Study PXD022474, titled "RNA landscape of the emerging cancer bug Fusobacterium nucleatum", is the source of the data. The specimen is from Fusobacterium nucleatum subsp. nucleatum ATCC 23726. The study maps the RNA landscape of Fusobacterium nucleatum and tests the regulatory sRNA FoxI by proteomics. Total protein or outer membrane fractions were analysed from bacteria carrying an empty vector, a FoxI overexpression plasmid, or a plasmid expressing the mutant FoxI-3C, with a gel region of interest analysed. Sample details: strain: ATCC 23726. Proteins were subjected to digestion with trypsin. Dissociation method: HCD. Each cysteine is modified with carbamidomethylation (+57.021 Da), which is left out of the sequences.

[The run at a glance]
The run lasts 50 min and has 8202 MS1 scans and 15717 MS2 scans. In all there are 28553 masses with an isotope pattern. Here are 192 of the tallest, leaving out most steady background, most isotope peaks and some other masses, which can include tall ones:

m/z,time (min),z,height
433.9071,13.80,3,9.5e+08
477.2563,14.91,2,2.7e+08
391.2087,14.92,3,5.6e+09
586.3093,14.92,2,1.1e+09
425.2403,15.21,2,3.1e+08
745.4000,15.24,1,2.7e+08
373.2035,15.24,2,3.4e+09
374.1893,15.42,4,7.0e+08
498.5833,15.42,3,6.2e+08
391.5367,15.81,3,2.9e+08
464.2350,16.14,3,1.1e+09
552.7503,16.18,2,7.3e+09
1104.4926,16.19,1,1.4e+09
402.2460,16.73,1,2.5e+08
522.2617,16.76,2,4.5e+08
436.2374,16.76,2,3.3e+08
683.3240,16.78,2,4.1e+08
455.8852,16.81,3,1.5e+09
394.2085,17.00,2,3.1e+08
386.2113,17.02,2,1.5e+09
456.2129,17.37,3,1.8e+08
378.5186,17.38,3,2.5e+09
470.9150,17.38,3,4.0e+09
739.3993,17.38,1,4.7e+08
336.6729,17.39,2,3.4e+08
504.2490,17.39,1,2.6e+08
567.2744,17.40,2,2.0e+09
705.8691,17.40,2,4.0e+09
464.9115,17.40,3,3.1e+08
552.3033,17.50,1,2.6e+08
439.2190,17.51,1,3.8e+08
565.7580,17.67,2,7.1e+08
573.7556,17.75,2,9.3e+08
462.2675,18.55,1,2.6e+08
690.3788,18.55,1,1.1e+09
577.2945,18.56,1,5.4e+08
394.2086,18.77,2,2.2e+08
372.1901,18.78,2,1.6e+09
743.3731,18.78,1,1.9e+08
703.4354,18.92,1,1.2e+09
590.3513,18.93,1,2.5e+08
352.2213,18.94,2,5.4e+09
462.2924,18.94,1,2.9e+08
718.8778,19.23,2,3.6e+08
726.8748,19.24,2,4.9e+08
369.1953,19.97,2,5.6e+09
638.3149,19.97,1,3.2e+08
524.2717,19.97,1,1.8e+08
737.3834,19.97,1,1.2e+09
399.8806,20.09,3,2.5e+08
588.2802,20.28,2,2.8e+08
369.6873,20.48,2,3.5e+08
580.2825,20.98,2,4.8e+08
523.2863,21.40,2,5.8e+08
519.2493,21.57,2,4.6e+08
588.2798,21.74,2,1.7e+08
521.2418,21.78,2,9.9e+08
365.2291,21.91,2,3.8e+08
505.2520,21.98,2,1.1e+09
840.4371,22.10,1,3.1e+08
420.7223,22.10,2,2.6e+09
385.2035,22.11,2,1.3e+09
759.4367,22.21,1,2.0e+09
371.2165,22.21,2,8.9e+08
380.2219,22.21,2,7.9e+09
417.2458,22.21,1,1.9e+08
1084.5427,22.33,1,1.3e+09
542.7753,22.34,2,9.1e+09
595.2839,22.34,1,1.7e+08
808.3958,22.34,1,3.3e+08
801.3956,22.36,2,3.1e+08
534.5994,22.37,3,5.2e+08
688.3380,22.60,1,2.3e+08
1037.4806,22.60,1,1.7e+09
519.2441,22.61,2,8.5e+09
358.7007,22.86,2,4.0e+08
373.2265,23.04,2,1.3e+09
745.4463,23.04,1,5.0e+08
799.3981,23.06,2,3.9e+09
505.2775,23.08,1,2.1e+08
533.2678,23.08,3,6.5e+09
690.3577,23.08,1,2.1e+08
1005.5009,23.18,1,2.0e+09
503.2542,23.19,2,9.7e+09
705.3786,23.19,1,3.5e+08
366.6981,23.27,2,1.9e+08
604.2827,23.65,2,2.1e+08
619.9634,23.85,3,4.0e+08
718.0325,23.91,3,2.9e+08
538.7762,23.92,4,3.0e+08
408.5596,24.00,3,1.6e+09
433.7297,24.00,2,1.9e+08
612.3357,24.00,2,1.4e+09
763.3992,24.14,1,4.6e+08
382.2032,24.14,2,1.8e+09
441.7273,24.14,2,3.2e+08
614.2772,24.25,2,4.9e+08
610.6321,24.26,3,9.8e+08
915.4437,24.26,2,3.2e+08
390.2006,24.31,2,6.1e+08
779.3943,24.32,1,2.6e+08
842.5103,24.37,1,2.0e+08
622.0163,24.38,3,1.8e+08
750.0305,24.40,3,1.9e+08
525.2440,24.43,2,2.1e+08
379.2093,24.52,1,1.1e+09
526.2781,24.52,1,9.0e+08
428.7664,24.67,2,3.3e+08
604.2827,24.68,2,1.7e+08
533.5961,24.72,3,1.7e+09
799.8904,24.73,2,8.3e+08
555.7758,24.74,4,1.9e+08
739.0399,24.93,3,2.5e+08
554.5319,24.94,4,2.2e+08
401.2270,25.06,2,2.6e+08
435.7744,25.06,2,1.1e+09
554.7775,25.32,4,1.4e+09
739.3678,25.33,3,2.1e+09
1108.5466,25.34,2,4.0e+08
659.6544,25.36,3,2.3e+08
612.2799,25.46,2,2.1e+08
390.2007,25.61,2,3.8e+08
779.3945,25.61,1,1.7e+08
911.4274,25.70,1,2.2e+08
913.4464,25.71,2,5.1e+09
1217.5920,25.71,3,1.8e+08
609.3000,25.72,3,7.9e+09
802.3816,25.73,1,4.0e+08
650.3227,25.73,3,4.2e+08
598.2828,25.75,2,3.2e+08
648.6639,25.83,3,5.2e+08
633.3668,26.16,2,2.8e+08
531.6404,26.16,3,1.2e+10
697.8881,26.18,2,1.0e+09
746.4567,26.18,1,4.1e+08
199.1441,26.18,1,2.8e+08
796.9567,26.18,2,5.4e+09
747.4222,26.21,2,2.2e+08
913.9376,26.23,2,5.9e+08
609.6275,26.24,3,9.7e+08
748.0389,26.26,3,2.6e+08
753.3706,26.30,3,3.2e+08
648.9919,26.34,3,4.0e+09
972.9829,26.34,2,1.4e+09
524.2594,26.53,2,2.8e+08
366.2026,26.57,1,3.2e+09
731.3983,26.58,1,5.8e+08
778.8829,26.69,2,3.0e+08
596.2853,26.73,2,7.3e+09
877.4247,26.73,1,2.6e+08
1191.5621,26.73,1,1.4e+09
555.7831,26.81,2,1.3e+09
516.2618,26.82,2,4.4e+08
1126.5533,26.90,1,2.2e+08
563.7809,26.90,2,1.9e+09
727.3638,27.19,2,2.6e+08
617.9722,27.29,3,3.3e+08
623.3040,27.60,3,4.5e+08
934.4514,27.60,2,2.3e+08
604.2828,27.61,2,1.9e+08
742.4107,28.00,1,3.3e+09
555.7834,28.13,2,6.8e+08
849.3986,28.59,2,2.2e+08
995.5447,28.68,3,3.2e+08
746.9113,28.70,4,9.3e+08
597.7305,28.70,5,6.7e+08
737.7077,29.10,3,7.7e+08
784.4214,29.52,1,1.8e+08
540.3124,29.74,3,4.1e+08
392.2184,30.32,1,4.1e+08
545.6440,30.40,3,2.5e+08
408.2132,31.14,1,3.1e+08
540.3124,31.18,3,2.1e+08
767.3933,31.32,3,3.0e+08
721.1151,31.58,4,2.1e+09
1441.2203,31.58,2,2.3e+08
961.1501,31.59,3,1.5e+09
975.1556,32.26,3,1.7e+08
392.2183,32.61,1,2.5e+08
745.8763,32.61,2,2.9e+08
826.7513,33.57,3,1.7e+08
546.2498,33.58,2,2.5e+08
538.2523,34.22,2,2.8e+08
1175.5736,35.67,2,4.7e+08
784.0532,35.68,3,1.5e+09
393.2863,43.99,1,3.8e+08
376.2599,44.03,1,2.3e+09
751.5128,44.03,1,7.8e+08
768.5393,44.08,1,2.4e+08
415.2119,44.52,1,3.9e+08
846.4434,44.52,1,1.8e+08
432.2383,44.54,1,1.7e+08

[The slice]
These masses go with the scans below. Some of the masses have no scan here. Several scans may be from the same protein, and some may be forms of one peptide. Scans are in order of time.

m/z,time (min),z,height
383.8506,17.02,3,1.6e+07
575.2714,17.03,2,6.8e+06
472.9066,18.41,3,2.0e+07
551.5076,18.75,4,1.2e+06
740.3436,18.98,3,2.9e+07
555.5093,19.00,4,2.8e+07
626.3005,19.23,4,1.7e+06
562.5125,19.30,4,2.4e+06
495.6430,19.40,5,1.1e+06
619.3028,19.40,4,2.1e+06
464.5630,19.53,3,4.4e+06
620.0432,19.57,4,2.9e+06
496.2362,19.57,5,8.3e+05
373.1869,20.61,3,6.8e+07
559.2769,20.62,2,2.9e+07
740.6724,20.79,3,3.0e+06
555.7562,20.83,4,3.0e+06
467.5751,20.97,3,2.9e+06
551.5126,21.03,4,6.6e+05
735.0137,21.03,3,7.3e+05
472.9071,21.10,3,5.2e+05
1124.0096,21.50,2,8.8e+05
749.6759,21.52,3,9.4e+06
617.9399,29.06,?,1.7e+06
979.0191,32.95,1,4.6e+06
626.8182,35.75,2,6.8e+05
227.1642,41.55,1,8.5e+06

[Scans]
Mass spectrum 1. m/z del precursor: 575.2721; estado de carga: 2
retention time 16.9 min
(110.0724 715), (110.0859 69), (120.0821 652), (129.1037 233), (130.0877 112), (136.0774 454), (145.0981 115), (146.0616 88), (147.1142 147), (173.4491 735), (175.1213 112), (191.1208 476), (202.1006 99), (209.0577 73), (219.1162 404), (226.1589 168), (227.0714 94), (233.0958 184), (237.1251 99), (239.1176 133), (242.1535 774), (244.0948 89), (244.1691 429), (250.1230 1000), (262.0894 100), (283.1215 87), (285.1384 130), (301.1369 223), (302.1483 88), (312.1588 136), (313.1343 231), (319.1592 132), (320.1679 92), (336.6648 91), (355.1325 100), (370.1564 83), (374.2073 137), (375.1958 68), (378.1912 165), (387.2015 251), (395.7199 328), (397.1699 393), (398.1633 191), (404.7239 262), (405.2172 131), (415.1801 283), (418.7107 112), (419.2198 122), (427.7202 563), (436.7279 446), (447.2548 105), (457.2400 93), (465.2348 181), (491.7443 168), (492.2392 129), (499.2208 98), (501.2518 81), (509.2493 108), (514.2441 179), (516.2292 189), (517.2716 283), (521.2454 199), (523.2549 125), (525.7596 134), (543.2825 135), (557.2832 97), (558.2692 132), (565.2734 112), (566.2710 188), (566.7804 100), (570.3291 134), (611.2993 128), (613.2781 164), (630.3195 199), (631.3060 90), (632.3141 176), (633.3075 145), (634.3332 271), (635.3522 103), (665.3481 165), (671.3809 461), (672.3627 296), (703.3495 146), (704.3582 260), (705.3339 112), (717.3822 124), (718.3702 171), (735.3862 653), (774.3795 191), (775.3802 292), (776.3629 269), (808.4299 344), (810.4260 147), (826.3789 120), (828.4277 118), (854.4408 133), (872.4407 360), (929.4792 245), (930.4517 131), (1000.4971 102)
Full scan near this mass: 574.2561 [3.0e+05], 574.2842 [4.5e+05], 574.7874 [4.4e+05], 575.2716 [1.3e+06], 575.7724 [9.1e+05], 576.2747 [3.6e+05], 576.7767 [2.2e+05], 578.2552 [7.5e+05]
Labelled peaks:
147.1142 y1
244.1691 y2
521.2454 y4
634.3332 y5
735.3862 y6
872.4407 y7
436.7279 y7(2+)
415.1801 b3
516.2292 b4
129.1037 y1-18
130.0877 y1-17
226.1589 y2-18
854.4408 y7-18
427.7202 y7-18(2+)
509.2493 y8-18(2+)
397.1699 b3-18
611.2993 b5-18
250.1230 a2
566.2710 precursor-18(2+)
110.0724 imm H
136.0774 imm Y
Peptide: NYHTLM[+31.9898]NPK
Certainty: high

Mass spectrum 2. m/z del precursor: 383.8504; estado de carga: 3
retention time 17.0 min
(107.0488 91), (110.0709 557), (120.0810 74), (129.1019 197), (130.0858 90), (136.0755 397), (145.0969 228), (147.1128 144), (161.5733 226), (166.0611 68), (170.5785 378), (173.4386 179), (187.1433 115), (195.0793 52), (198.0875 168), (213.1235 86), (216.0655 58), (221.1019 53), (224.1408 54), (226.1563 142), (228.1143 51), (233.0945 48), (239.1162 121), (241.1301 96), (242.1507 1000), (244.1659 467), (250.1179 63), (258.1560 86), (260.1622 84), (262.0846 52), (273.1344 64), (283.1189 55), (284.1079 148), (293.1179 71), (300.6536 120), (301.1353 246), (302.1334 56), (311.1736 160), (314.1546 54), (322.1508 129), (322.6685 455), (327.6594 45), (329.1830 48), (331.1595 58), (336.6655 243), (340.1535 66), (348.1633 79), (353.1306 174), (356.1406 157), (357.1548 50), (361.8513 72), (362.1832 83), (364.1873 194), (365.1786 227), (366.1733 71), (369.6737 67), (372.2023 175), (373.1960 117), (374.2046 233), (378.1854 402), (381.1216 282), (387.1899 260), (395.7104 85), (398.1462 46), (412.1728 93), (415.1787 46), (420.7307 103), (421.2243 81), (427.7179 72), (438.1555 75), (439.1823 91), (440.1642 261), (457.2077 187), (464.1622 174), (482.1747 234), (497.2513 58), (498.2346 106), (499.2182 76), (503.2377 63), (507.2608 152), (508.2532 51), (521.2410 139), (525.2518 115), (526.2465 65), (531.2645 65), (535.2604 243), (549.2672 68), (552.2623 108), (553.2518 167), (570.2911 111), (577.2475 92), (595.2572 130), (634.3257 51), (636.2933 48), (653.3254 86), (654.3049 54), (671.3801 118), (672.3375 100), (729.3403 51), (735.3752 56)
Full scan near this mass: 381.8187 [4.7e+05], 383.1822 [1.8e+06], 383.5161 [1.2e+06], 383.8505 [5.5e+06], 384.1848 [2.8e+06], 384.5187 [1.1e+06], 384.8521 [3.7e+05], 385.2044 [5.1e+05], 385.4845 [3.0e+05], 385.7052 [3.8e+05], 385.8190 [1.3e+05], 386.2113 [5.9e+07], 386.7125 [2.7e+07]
The same neutral mass as scan 1, at another charge and at about the same time. Shared peaks include that scan's b3, y1, y2, y4, y5 and y6.
Labelled peaks:
147.1128 y1
244.1659 y2
521.2410 y4
634.3257 y5
735.3752 y6
415.1787 b3
129.1019 y1-18
130.0858 y1-17
226.1563 y2-18
427.7179 y7-18(2+)
398.1462 b3-17
250.1179 a2
110.0709 imm H
136.0755 imm Y
Peptide: NYHTLM[+31.9898]NPK
Certainty: moderate

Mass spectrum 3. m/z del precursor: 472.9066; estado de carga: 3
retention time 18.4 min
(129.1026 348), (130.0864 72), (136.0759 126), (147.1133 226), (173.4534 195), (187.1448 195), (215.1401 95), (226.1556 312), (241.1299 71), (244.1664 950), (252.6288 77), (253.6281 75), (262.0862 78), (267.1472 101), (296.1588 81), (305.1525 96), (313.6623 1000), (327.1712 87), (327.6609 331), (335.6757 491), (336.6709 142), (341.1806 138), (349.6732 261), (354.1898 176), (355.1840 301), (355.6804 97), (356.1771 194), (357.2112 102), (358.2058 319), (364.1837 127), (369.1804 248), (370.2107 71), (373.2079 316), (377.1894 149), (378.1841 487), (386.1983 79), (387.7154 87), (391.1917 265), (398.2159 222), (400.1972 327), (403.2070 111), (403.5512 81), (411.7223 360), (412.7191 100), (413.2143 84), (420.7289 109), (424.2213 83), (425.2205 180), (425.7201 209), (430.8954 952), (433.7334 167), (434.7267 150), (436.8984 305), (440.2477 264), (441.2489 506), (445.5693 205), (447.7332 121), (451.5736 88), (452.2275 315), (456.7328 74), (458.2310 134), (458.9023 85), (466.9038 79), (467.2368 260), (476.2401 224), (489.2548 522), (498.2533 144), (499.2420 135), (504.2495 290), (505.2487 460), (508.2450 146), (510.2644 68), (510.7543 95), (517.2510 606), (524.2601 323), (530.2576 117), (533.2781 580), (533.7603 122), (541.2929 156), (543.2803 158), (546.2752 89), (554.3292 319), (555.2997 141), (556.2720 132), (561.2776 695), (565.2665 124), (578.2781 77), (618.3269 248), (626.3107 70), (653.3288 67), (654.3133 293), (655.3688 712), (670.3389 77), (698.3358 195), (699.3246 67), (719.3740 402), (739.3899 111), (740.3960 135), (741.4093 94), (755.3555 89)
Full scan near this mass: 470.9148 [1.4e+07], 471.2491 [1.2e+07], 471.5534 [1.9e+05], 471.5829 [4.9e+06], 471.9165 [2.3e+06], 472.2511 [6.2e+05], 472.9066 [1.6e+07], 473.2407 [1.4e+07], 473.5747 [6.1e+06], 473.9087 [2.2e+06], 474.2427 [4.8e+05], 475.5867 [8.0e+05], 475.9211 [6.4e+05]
Labelled peaks:
147.1133 y1
244.1664 y2
358.2058 y3
505.2487 y4
618.3269 y5
719.3740 y6
398.2159 b3
561.2776 b4
698.3358 b5
349.6732 b5(2+)
400.1972 b6(2+)
456.7328 b7(2+)
530.2576 b8(2+)
129.1026 y1-18
130.0864 y1-17
226.1556 y2-18
341.1806 y3-17
441.2489 y4-64
554.3292 y5-64
267.1472 b2-17
391.1917 b6-18(2+)
447.7332 b7-18(2+)
578.2781 b9-18(2+)
451.5736 precursor-64(3+)
466.9038 precursor-18(3+)
467.2368 precursor-17(3+)
136.0759 imm Y
Peptide: [+26.0157]-TRNYHTLM[+15.9949]NPK
Certainty: low

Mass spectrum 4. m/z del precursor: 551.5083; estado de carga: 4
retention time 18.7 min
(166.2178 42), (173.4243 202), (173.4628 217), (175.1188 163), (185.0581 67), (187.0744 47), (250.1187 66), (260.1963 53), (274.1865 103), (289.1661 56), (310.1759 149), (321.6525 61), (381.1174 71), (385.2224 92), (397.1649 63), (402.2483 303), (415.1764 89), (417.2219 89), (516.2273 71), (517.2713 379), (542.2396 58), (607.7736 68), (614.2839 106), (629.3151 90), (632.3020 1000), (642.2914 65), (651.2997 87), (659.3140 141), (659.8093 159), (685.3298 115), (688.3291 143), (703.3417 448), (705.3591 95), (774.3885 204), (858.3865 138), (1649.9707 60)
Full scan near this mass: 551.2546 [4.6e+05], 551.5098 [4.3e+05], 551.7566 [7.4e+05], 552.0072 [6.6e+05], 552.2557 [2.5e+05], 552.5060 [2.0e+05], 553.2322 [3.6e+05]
Labelled peaks:
175.1188 y1
274.1865 y2
402.2483 y3
517.2713 y4
632.3020 y5
703.3417 y6
774.3885 y7
415.1764 b3
516.2273 b4
629.3151 b5
607.7736 b10(2+)
651.2997 b11(2+)
385.2224 y3-17
614.2839 y5-18
685.3298 y6-18
397.1649 b3-18
642.2914 b11-18(2+)
250.1187 a2
Peptide: NYHTLMNPKDSQAADDQVR
Certainty: very high

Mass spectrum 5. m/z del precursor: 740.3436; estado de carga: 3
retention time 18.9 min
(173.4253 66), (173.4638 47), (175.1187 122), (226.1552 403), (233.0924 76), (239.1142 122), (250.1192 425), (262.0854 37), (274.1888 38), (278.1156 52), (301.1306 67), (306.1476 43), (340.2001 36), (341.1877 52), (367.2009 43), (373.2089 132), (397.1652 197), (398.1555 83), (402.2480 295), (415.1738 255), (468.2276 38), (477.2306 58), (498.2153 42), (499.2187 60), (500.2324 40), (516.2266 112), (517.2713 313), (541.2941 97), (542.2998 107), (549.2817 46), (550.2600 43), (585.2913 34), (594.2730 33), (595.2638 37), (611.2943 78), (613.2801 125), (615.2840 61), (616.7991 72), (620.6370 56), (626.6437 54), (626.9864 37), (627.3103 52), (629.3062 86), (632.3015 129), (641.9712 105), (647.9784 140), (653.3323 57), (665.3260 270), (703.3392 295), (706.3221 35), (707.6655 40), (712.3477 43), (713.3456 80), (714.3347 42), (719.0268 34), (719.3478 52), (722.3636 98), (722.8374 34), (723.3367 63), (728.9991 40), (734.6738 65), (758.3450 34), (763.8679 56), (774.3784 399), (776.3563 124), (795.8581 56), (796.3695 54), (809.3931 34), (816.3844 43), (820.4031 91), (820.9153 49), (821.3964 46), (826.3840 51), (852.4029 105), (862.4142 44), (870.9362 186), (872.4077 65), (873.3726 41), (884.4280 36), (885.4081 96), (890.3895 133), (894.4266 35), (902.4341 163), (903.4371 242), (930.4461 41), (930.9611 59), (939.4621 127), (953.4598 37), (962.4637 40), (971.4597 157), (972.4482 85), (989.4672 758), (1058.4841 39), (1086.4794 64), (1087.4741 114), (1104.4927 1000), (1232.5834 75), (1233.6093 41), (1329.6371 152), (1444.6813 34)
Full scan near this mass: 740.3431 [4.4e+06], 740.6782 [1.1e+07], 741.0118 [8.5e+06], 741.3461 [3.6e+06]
Against scan 4, this peptide measures about 16.00 Da heavier. The peaks in common include scan 4's b5, y1, y2, y3, y4, y5, y6 and y7.
Labelled peaks:
175.1187 y1
274.1888 y2
402.2480 y3
517.2713 y4
632.3015 y5
703.3392 y6
774.3784 y7
902.4341 y8
989.4672 y9
1104.4927 y10
1232.5834 y11
616.7991 y11(2+)
1329.6371 y12
665.3260 y12(2+)
795.8581 y14(2+)
852.4029 y15(2+)
971.4597 y17(2+)
647.9784 y17(3+)
278.1156 b2
415.1738 b3
516.2266 b4
629.3062 b5
890.3895 b7
723.3367 b12(2+)
615.2840 y5-17
884.4280 y8-18
885.4081 y8-17
972.4482 y9-17
1086.4794 y10-18
1087.4741 y10-17
713.3456 y13-18(2+)
763.8679 y14-64(2+)
820.4031 y15-64(2+)
894.4266 y16-17(2+)
939.4621 y17-64(2+)
962.4637 y17-18(2+)
397.1652 b3-18
498.2153 b4-18
611.2943 b5-18
306.1476 b5-18(2+)
712.3477 b6-64
826.3840 b7-64
714.3347 b12-18(2+)
250.1192 a2
734.6738 precursor-17(3+)
226.1552 internal-PK
239.1142 internal-HT
262.0854 internal-M[+15.9949]N
301.1306 internal-YH
340.2001 internal-NPK
627.3103 internal-PKDSQA
Peptide: NYHTLM[+15.9949]NPKDSQAADDQVR
Certainty: very high

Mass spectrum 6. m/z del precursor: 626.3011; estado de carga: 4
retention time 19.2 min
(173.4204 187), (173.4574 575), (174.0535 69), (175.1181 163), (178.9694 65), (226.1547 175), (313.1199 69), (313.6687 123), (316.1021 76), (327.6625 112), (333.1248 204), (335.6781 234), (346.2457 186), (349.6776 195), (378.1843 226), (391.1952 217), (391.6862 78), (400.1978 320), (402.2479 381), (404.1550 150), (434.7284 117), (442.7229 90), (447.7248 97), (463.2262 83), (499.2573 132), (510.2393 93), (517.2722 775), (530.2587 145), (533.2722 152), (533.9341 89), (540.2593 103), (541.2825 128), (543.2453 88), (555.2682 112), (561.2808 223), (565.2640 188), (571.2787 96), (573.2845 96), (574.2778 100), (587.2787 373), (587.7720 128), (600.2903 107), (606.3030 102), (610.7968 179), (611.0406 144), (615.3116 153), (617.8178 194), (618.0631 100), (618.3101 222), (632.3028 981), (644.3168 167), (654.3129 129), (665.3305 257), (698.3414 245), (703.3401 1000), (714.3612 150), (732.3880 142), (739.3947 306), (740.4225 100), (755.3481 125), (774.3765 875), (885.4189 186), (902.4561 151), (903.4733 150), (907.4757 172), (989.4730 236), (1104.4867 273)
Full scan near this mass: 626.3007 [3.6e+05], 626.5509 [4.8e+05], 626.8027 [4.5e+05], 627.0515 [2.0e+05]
Against scan 5, the neutral mass is about 283.17 Da heavier. The peaks in common include scan 5's y3, y4, y5, y6, y7, y9, y10 and y12(2+). Moved by the same mass: scan 5's b2 to 561.2808 (b4 here), b3 to 698.3414 (b5 here).
Labelled peaks:
175.1181 y1
402.2479 y3
517.2722 y4
632.3028 y5
703.3401 y6
774.3765 y7
989.4730 y9
1104.4867 y10
665.3305 y12(2+)
561.2808 b4
698.3414 b5
349.6776 b5(2+)
400.1978 b6(2+)
530.2587 b8(2+)
587.2787 b9(2+)
885.4189 y8-17
442.7229 y8-18(2+)
391.1952 b6-18(2+)
391.6862 b6-17(2+)
226.1547 internal-PK
571.2787 internal-RNYH
Peptide: [+26.0157]-TRNYHTLM[+15.9949]NPKDSQAADDQVR
Certainty: moderate

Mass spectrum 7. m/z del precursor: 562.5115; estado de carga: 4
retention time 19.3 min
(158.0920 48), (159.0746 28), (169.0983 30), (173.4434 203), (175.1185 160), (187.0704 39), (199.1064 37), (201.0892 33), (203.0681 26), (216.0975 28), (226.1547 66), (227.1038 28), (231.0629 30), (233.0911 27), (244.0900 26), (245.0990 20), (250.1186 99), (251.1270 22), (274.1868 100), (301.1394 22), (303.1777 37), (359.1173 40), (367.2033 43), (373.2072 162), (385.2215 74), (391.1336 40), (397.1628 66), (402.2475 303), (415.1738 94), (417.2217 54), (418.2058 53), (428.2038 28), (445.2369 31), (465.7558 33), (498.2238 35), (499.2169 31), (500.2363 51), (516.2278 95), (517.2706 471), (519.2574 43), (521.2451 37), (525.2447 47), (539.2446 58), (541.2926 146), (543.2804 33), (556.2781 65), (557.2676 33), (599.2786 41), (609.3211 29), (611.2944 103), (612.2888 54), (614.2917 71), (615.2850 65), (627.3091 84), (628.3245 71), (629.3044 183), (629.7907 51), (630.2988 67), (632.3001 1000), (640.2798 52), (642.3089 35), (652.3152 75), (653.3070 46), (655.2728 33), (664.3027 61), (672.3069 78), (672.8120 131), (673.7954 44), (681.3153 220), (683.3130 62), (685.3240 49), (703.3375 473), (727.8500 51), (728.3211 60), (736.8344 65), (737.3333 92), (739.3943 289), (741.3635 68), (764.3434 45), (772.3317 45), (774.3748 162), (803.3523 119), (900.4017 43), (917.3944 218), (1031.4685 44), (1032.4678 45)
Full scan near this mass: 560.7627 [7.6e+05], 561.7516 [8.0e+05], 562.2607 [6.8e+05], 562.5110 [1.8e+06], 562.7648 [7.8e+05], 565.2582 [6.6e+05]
Against scan 5, the neutral mass is about 28.01 Da heavier. Shared peaks include that scan's b5, y1, y2, y3, y4, y5, y6 and y7. Moved by the same mass, divided by the ion's charge: that scan's b12(2+) to 737.3333.
Labelled peaks:
175.1185 y1
274.1868 y2
402.2475 y3
517.2706 y4
632.3001 y5
703.3375 y6
774.3748 y7
415.1738 b3
516.2278 b4
629.3044 b5
629.7907 b10(2+)
737.3333 b12(2+)
539.2446 b14(3+)
158.0920 y1-17
385.2215 y3-17
614.2917 y5-18
615.2850 y5-17
685.3240 y6-18
397.1628 b3-18
611.2944 b5-18
612.2888 b5-17
664.3027 b11-18(2+)
728.3211 b12-18(2+)
764.3434 b13-17(2+)
250.1186 a2
159.0746 internal-AD-28
187.0704 internal-AD
203.0681 internal-DS
216.0975 internal-SQ
231.0629 internal-DD
359.1173 internal-DDQ
Peptide: NYHTLM[+15.9949]NPK[+27.9949]DSQAADDQVR
Certainty: moderate
Not ruled out: NYHTLM[+15.9949]NPKDS[+27.9949]QAADDQVR (very low)

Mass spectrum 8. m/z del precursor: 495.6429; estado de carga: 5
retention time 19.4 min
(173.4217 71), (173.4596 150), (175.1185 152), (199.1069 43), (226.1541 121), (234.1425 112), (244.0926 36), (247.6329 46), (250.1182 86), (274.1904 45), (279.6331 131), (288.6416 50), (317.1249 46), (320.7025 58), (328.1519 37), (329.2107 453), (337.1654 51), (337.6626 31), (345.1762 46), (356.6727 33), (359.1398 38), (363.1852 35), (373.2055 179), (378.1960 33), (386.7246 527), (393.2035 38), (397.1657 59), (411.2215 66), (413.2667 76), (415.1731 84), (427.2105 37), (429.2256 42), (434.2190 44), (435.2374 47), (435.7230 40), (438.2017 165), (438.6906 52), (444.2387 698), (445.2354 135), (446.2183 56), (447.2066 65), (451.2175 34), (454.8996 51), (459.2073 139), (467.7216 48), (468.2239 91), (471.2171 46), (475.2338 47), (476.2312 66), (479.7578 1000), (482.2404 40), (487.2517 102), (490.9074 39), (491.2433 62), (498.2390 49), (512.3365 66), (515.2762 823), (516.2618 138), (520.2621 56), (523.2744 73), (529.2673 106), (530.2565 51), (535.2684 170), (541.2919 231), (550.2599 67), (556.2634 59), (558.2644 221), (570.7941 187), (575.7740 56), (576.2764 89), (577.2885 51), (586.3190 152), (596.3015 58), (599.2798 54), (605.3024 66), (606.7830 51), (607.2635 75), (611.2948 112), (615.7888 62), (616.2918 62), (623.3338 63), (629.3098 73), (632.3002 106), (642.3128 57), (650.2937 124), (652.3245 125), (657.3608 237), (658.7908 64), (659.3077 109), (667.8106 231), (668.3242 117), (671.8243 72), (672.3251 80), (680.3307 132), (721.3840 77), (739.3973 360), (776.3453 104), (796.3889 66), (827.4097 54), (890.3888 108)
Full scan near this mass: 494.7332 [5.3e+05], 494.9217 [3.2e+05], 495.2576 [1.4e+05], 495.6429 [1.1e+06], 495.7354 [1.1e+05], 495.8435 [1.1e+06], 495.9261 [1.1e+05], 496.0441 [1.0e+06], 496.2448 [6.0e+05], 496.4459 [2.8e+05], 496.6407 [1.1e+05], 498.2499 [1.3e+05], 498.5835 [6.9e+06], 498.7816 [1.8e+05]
Relative to scan 5, the neutral mass is about 255.17 Da heavier. The peaks in common include that scan's b3, b5, b7, y1 and y2.
Labelled peaks:
175.1185 y1
274.1904 y2
329.2107 y5(2+)
386.7246 y6(2+)
444.2387 y7(2+)
479.7578 y8(2+)
515.2762 y9(2+)
680.3307 y12(2+)
415.1731 b3
629.3098 b5
776.3453 b6
890.3888 b7
558.2644 b9(2+)
615.7888 b10(2+)
659.3077 b11(2+)
413.2667 y3-17
512.3365 y4-17
320.7025 y5-17(2+)
435.2374 y7-18(2+)
435.7230 y7-17(2+)
570.7941 y10-17(2+)
671.8243 y12-17(2+)
397.1657 b3-18
611.2948 b5-18
606.7830 b10-18(2+)
607.2635 b10-17(2+)
650.2937 b11-18(2+)
250.1182 a2
226.1541 internal-PK
244.0926 internal-DQ
359.1398 internal-M[+15.9949]NP
616.2918 b10(2+)+i
672.3251 y12-17(2+)+i
Peptide: NYHTLM[+15.9949]NPKDSQAADDQVRVR
Certainty: very high

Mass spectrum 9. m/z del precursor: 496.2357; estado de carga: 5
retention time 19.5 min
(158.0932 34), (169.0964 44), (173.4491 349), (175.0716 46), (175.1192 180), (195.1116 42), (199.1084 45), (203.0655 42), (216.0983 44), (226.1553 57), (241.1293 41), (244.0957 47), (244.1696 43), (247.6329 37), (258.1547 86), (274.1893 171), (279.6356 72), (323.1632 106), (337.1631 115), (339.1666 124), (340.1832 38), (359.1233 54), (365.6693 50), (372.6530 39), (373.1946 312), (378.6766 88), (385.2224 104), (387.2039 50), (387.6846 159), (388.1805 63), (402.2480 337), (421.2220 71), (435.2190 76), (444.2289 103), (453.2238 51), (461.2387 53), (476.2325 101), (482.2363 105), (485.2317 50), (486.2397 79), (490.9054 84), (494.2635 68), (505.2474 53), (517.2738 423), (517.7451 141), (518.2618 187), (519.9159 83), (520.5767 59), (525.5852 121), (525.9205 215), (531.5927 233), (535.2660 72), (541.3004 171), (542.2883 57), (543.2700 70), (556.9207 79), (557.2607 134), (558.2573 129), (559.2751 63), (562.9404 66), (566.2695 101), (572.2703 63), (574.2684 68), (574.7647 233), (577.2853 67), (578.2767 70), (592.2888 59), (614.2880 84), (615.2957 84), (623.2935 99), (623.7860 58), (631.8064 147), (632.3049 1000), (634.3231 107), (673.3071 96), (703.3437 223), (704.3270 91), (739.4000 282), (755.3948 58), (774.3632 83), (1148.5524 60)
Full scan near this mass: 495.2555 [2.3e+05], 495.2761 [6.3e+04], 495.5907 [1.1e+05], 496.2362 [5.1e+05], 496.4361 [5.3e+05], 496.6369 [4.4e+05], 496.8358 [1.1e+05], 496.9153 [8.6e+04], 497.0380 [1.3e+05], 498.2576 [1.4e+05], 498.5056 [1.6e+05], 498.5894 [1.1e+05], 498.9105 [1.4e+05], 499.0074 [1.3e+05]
Against scan 5, the neutral mass is about 258.13 Da heavier. The peaks in common include that scan's y1, y2, y3, y4, y5 and y6. Moved by the same mass: that scan's b3 to 673.3071 (b5 here), b4 to 774.3632 (b6 here).
Labelled peaks:
175.1192 y1
274.1893 y2
402.2480 y3
517.2738 y4
632.3049 y5
703.3437 y6
258.1547 b2
673.3071 b5
337.1631 b5(2+)
774.3632 b6
387.6846 b6(2+)
444.2289 b7(2+)
517.7451 b8(2+)
574.7647 b9(2+)
623.2935 b10(2+)
525.9205 b13(3+)
592.2888 b15(3+)
158.0932 y1-17
385.2224 y3-17
614.2880 y5-18
486.2397 y9-18(2+)
241.1293 b2-17
378.6766 b6-18(2+)
435.2190 b7-18(2+)
216.0983 internal-SQ
226.1553 internal-PK
244.0957 internal-DQ
359.1233 internal-DDQ
Peptide: TRN[+0.9840]YHTLM[+15.9949]NPKDSQAADDQVR
Certainty: high

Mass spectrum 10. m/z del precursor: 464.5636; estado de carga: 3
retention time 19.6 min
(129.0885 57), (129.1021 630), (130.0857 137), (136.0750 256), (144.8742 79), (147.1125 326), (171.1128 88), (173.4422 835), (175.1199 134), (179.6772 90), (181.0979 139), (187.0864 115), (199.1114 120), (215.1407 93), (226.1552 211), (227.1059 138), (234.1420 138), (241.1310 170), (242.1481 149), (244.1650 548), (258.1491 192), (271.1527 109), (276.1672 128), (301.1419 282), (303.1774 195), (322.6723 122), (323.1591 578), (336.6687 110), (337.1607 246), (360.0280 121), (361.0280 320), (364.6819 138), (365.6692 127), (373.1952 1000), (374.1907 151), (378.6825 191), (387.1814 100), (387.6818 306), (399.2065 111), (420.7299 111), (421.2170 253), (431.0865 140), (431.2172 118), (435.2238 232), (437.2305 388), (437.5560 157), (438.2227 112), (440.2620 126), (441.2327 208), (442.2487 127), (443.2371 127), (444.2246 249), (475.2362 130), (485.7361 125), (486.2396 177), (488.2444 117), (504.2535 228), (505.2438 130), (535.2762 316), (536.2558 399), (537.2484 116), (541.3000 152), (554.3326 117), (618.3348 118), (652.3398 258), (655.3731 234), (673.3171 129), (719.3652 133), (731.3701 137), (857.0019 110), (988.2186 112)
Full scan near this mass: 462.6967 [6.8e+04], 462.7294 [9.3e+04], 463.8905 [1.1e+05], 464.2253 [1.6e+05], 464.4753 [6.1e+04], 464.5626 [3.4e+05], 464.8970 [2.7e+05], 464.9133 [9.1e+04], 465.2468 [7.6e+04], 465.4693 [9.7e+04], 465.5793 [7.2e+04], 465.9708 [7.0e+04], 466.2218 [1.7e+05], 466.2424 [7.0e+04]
Against scan 9, the neutral mass is about 1085.47 Da lighter. Shared peaks include that scan's b5, b5(2+), b6(2+) and b7(2+).
Labelled peaks:
147.1125 y1
244.1650 y2
505.2438 y4
618.3348 y5
719.3652 y6
536.2558 b4
673.3171 b5
337.1607 b5(2+)
387.6818 b6(2+)
444.2246 b7(2+)
129.1021 y1-18
130.0857 y1-17
226.1552 y2-18
554.3326 y5-64
241.1310 b2-17
378.6825 b6-18(2+)
435.2238 b7-18(2+)
136.0750 imm Y
Peptide: TRN[+0.9840]YHTLM[+15.9949]NPK
Certainty: high

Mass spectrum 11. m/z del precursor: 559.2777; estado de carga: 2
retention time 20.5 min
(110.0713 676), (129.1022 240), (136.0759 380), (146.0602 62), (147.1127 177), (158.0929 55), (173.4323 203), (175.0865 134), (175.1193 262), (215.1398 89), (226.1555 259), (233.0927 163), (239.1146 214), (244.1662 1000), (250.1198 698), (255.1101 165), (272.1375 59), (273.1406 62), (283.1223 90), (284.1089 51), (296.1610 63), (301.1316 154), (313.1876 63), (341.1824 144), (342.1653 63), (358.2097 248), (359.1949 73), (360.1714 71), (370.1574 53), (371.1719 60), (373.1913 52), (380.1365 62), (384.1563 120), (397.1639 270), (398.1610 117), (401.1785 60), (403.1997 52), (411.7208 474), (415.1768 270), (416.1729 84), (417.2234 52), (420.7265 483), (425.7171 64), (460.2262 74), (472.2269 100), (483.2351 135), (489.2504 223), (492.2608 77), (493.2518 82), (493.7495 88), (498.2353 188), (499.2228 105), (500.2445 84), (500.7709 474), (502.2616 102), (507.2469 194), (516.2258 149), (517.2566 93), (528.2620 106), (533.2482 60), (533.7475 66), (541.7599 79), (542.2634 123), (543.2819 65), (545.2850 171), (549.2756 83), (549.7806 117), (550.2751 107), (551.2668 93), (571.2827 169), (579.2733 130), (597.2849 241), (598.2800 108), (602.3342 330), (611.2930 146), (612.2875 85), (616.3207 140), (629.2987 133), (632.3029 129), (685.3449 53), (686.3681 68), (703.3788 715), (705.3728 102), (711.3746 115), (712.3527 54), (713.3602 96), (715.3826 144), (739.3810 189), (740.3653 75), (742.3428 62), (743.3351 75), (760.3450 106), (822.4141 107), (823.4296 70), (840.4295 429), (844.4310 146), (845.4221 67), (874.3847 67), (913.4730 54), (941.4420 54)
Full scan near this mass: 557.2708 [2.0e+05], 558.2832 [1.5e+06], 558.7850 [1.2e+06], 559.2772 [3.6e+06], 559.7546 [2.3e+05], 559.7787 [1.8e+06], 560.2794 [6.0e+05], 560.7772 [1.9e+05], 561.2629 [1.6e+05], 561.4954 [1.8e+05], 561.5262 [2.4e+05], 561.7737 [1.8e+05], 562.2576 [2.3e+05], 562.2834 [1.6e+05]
Relative to scan 1, this peptide measures about 31.99 Da lighter. Recurring here: scan 1's b3, b4, y1 and y2. Shifted by that mass, divided by the ion's charge: scan 1's y4 to 489.2504, y5 to 602.3342, y7(2+) to 420.7265.
Labelled peaks:
147.1127 y1
244.1662 y2
358.2097 y3
489.2504 y4
602.3342 y5
703.3788 y6
840.4295 y7
420.7265 y7(2+)
502.2616 y8(2+)
415.1768 b3
516.2258 b4
629.2987 b5
760.3450 b6
874.3847 b7
129.1022 y1-18
226.1555 y2-18
341.1824 y3-17
472.2269 y4-17
822.4141 y7-18
411.7208 y7-18(2+)
493.2518 y8-18(2+)
493.7495 y8-17(2+)
397.1639 b3-18
611.2930 b5-18
612.2875 b5-17
742.3428 b6-18
250.1198 a2
550.2751 precursor-18(2+)
215.1398 internal-TL
239.1146 internal-HT
301.1316 internal-YH
460.2262 internal-TLMN
110.0713 imm H
136.0759 imm Y
Peptide: NYHTLMNPK
Certainty: very high

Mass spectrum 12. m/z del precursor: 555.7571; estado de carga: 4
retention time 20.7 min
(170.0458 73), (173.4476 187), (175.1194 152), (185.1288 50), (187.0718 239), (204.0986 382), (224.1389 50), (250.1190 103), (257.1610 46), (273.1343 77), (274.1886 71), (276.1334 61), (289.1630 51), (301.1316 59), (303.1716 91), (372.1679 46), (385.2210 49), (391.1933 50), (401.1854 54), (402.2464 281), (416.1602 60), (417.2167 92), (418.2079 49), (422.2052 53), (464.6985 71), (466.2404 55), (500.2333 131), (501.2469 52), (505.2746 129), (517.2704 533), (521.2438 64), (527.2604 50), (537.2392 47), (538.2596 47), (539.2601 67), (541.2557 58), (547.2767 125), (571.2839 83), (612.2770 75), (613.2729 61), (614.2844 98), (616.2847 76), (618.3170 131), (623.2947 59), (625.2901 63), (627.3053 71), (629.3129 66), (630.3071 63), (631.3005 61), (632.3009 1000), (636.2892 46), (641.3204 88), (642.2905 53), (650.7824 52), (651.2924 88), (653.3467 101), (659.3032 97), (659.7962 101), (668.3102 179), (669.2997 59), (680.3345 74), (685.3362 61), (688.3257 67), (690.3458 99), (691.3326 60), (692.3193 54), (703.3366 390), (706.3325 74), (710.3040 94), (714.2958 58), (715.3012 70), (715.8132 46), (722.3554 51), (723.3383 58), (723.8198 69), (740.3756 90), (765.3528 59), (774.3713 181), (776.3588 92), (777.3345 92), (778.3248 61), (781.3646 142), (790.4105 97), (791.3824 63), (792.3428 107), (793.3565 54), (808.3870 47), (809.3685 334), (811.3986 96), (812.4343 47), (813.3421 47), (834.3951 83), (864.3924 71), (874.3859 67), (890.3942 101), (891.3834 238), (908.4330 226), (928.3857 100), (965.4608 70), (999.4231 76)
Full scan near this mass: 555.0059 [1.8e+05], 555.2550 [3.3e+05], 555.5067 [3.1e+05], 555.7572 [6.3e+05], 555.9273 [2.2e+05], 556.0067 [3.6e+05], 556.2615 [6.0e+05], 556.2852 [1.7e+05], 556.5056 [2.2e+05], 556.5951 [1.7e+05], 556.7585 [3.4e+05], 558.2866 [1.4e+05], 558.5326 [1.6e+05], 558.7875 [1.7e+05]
Compared with scan 5, this peptide measures about 0.99 Da heavier. Shared peaks include that scan's y1, y2, y3, y4, y5, y6 and y7. Shifted by that mass, divided by the ion's charge: scan 5's b3 to 416.1602, b7 to 891.3834, b12(2+) to 723.8198.
Labelled peaks:
175.1194 y1
274.1886 y2
402.2464 y3
517.2704 y4
632.3009 y5
703.3366 y6
774.3713 y7
722.3554 y13(2+)
416.1602 b3
777.3345 b6
891.3834 b7
616.2847 b10(2+)
659.7962 b11(2+)
723.8198 b12(2+)
257.1610 y2-17
385.2210 y3-17
614.2844 y5-18
685.3362 y6-18
612.2770 b5-18
613.2729 b5-17
650.7824 b11-18(2+)
715.3012 b12-17(2+)
Peptide: N[+0.9840]YHTLM[+15.9949]NPKDSQAADDQVR
Certainty: high

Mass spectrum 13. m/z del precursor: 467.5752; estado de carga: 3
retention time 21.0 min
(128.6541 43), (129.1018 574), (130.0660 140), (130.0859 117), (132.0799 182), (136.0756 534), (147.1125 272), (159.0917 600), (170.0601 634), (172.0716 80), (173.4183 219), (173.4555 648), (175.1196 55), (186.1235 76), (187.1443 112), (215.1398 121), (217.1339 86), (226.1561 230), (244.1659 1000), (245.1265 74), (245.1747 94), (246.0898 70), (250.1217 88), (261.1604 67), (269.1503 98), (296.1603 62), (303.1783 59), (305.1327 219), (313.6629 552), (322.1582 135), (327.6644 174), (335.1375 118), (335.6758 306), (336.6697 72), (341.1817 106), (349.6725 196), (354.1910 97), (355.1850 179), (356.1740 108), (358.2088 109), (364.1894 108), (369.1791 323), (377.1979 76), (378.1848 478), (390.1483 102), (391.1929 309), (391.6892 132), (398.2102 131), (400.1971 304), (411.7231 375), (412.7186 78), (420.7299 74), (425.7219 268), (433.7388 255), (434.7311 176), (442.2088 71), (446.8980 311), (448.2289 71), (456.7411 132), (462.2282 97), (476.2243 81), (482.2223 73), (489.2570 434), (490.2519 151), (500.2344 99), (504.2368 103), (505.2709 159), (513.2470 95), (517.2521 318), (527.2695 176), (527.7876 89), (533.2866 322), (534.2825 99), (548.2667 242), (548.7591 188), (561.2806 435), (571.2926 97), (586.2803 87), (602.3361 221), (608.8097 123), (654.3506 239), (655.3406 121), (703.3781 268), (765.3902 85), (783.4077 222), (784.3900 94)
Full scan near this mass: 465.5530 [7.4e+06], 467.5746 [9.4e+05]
Relative to scan 11, this peptide measures about 283.16 Da heavier. The peaks in common include that scan's y1, y2, y3, y4, y5, y6 and y7(2+).
Labelled peaks:
147.1125 y1
244.1659 y2
358.2088 y3
489.2570 y4
245.1265 y4(2+)
602.3361 y5
703.3781 y6
420.7299 y7(2+)
398.2102 b3
561.2806 b4
349.6725 b5(2+)
400.1971 b6(2+)
456.7411 b7(2+)
129.1018 y1-18
130.0859 y1-17
226.1561 y2-18
341.1817 y3-17
411.7231 y7-18(2+)
391.1929 b6-18(2+)
391.6892 b6-17(2+)
448.2289 b7-17(2+)
513.2470 b8-18(2+)
533.2866 a4
136.0756 imm Y
Peptide: [+26.0157]-TRNYHTLMNPK
Certainty: low

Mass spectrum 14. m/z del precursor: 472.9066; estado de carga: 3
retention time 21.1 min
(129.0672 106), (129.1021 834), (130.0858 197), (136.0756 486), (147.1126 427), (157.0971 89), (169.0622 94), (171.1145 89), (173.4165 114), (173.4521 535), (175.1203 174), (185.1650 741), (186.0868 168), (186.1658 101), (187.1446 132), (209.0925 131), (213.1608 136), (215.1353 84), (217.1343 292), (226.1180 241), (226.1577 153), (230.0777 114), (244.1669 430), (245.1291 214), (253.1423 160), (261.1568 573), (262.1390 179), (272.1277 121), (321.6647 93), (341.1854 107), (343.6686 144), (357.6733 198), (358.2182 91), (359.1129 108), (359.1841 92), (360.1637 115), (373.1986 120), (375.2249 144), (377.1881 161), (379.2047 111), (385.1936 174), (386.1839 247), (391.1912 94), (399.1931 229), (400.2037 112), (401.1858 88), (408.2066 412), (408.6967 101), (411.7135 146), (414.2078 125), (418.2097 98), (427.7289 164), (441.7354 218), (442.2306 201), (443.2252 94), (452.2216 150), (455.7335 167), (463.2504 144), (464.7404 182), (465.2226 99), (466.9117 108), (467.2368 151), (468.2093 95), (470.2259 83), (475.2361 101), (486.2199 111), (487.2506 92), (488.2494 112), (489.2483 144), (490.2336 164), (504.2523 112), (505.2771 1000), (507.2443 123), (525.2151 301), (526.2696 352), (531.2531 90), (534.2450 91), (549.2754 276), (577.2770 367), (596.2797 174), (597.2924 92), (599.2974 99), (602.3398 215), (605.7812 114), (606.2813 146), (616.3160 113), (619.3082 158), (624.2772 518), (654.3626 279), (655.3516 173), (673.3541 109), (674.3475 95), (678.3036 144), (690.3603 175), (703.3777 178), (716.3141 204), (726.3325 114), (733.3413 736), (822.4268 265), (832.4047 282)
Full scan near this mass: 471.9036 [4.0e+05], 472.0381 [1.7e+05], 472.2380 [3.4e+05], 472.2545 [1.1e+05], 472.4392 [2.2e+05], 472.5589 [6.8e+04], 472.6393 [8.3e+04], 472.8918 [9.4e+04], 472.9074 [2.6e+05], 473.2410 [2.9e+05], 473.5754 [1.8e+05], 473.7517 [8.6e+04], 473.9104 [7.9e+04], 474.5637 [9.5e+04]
Relative to scan 11, the neutral mass is about 299.16 Da heavier. The peaks in common include that scan's y1, y2, y4, y5 and y6.
Labelled peaks:
147.1126 y1
244.1669 y2
489.2483 y4
245.1291 y4(2+)
602.3398 y5
703.3777 y6
414.2078 b3
577.2770 b4
357.6733 b5(2+)
464.7404 b7(2+)
129.1021 y1-18
130.0858 y1-17
226.1577 y2-18
341.1854 y3-17
822.4268 y7-18
411.7135 y7-18(2+)
399.1931 b6-18(2+)
455.7335 b7-18(2+)
466.9117 precursor-18(3+)
467.2368 precursor-17(3+)
136.0756 imm Y
Peptide: [+42.0106]-TRNYHTLMNPK
Certainty: moderate

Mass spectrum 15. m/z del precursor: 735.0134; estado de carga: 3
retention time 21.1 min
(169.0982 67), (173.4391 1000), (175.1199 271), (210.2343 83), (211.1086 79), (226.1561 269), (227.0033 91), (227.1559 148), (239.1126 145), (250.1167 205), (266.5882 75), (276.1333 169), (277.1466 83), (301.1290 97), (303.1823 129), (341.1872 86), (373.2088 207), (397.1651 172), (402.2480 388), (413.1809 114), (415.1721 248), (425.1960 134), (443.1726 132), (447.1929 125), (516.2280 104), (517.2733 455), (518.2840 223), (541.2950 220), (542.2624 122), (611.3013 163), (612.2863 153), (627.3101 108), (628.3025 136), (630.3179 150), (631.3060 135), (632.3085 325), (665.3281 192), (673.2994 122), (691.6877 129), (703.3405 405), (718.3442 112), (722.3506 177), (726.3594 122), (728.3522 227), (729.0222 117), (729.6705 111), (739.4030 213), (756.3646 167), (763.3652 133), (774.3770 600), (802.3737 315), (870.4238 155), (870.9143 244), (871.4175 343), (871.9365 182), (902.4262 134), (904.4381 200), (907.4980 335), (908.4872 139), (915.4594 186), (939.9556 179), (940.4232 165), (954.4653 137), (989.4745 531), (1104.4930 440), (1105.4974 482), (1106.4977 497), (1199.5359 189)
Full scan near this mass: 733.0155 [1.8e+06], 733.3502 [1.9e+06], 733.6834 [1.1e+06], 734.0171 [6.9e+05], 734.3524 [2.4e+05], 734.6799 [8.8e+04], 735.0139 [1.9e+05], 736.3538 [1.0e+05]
The same neutral mass as scan 4, in a different charge state, but 2 min later. Shared peaks include that scan's b3, b4, y1, y3, y4, y5, y6 and y7.
Labelled peaks:
175.1199 y1
402.2480 y3
517.2733 y4
632.3085 y5
703.3405 y6
774.3770 y7
902.4262 y8
989.4745 y9
1104.4930 y10
665.3281 y12(2+)
722.3506 y13(2+)
415.1721 b3
516.2280 b4
756.3646 y7-18
954.4653 y17-18(2+)
397.1651 b3-18
611.3013 b5-18
612.2863 b5-17
250.1167 a2
729.0222 precursor-18(3+)
627.3101 internal-PKDSQA
1105.4974 y10+i
1106.4977 y10+2i
Peptide: NYHTLMNPKDSQAADDQVR
Certainty: very high

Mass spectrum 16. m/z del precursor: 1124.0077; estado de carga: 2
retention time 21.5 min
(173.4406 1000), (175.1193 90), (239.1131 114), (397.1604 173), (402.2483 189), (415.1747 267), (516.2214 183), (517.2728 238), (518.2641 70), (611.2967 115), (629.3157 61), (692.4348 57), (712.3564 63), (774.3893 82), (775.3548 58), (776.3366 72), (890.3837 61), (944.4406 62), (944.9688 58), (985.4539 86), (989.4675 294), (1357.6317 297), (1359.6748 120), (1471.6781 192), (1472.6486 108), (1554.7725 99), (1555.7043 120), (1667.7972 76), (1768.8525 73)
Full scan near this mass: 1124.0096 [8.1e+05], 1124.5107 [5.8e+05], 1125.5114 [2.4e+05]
Relative to scan 5, the neutral mass is about 27.99 Da heavier. The peaks in common include that scan's b4, b5, b7, y1, y3, y4, y7 and y9. Shifted by that mass, divided by the ion's charge: that scan's y12 to 1357.6317, y17(2+) to 985.4539.
Labelled peaks:
175.1193 y1
402.2483 y3
517.2728 y4
774.3893 y7
989.4675 y9
1357.6317 y12
1471.6781 y13
985.4539 y17(2+)
415.1747 b3
516.2214 b4
629.3157 b5
776.3366 b6
890.3837 b7
1667.7972 y15-64
1768.8525 y16-64
397.1604 b3-18
611.2967 b5-18
239.1131 internal-HT
Peptide: NYHTLM[+15.9949]NPK[+27.9949]DSQAADDQVR
Certainty: high

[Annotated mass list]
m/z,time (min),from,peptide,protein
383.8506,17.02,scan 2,NYHTLM[+31.9898]NPK (uncertain),"Major outer membrane protein (D5RCR8), if the peptide is right"
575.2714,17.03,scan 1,NYHTLM[+31.9898]NPK,Major outer membrane protein (D5RCR8)
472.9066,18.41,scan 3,[+26.0157]-TRNYHTLM[+15.9949]NPK (uncertain),"Major outer membrane protein (D5RCR8), if the peptide is right"
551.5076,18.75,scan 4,NYHTLMNPKDSQAADDQVR,Major outer membrane protein (D5RCR8)
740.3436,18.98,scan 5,NYHTLM[+15.9949]NPKDSQAADDQVR,Major outer membrane protein (D5RCR8)
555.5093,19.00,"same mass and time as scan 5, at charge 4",NYHTLM[+15.9949]NPKDSQAADDQVR,Major outer membrane protein (D5RCR8)
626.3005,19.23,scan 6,[+26.0157]-TRNYHTLM[+15.9949]NPKDSQAADDQVR (uncertain),"Major outer membrane protein (D5RCR8), if the peptide is right"
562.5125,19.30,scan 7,NYHTLM[+15.9949]NPK[+27.9949]DSQAADDQVR (site uncertain),Major outer membrane protein (D5RCR8)
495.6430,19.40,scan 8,NYHTLM[+15.9949]NPKDSQAADDQVRVR,Major outer membrane protein (D5RCR8)
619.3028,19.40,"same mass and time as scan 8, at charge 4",NYHTLM[+15.9949]NPKDSQAADDQVRVR,Major outer membrane protein (D5RCR8)
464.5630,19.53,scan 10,TRN[+0.9840]YHTLM[+15.9949]NPK,Major outer membrane protein (D5RCR8)
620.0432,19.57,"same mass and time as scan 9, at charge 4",TRN[+0.9840]YHTLM[+15.9949]NPKDSQAADDQVR,Major outer membrane protein (D5RCR8)
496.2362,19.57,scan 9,TRN[+0.9840]YHTLM[+15.9949]NPKDSQAADDQVR,Major outer membrane protein (D5RCR8)
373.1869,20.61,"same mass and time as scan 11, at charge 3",NYHTLMNPK,Major outer membrane protein (D5RCR8)
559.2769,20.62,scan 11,NYHTLMNPK,Major outer membrane protein (D5RCR8)
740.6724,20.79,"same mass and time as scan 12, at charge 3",N[+0.9840]YHTLM[+15.9949]NPKDSQAADDQVR,Major outer membrane protein (D5RCR8)
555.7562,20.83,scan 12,N[+0.9840]YHTLM[+15.9949]NPKDSQAADDQVR,Major outer membrane protein (D5RCR8)
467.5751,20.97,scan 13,[+26.0157]-TRNYHTLMNPK (uncertain),"Major outer membrane protein (D5RCR8), if the peptide is right"
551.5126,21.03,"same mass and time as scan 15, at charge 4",NYHTLMNPKDSQAADDQVR,Major outer membrane protein (D5RCR8)
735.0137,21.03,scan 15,NYHTLMNPKDSQAADDQVR,Major outer membrane protein (D5RCR8)
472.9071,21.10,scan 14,[+42.0106]-TRNYHTLMNPK (uncertain),"Major outer membrane protein (D5RCR8), if the peptide is right"
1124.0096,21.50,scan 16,NYHTLM[+15.9949]NPK[+27.9949]DSQAADDQVR,Major outer membrane protein (D5RCR8)
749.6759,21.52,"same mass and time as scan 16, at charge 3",NYHTLM[+15.9949]NPK[+27.9949]DSQAADDQVR,Major outer membrane protein (D5RCR8)
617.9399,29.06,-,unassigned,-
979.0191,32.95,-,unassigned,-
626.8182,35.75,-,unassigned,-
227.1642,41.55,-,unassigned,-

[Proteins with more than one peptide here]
- Scans 1, 4, 5, 7, 8, 9, 10, 11, 12, 15 and 16: 5 peptides of Major outer membrane protein (HMPREF0397_1003, D5RCR8). These scans cover residues 112-134 of its 368 residues. Scans 2, 3, 6, 13 and 14 may belong here too.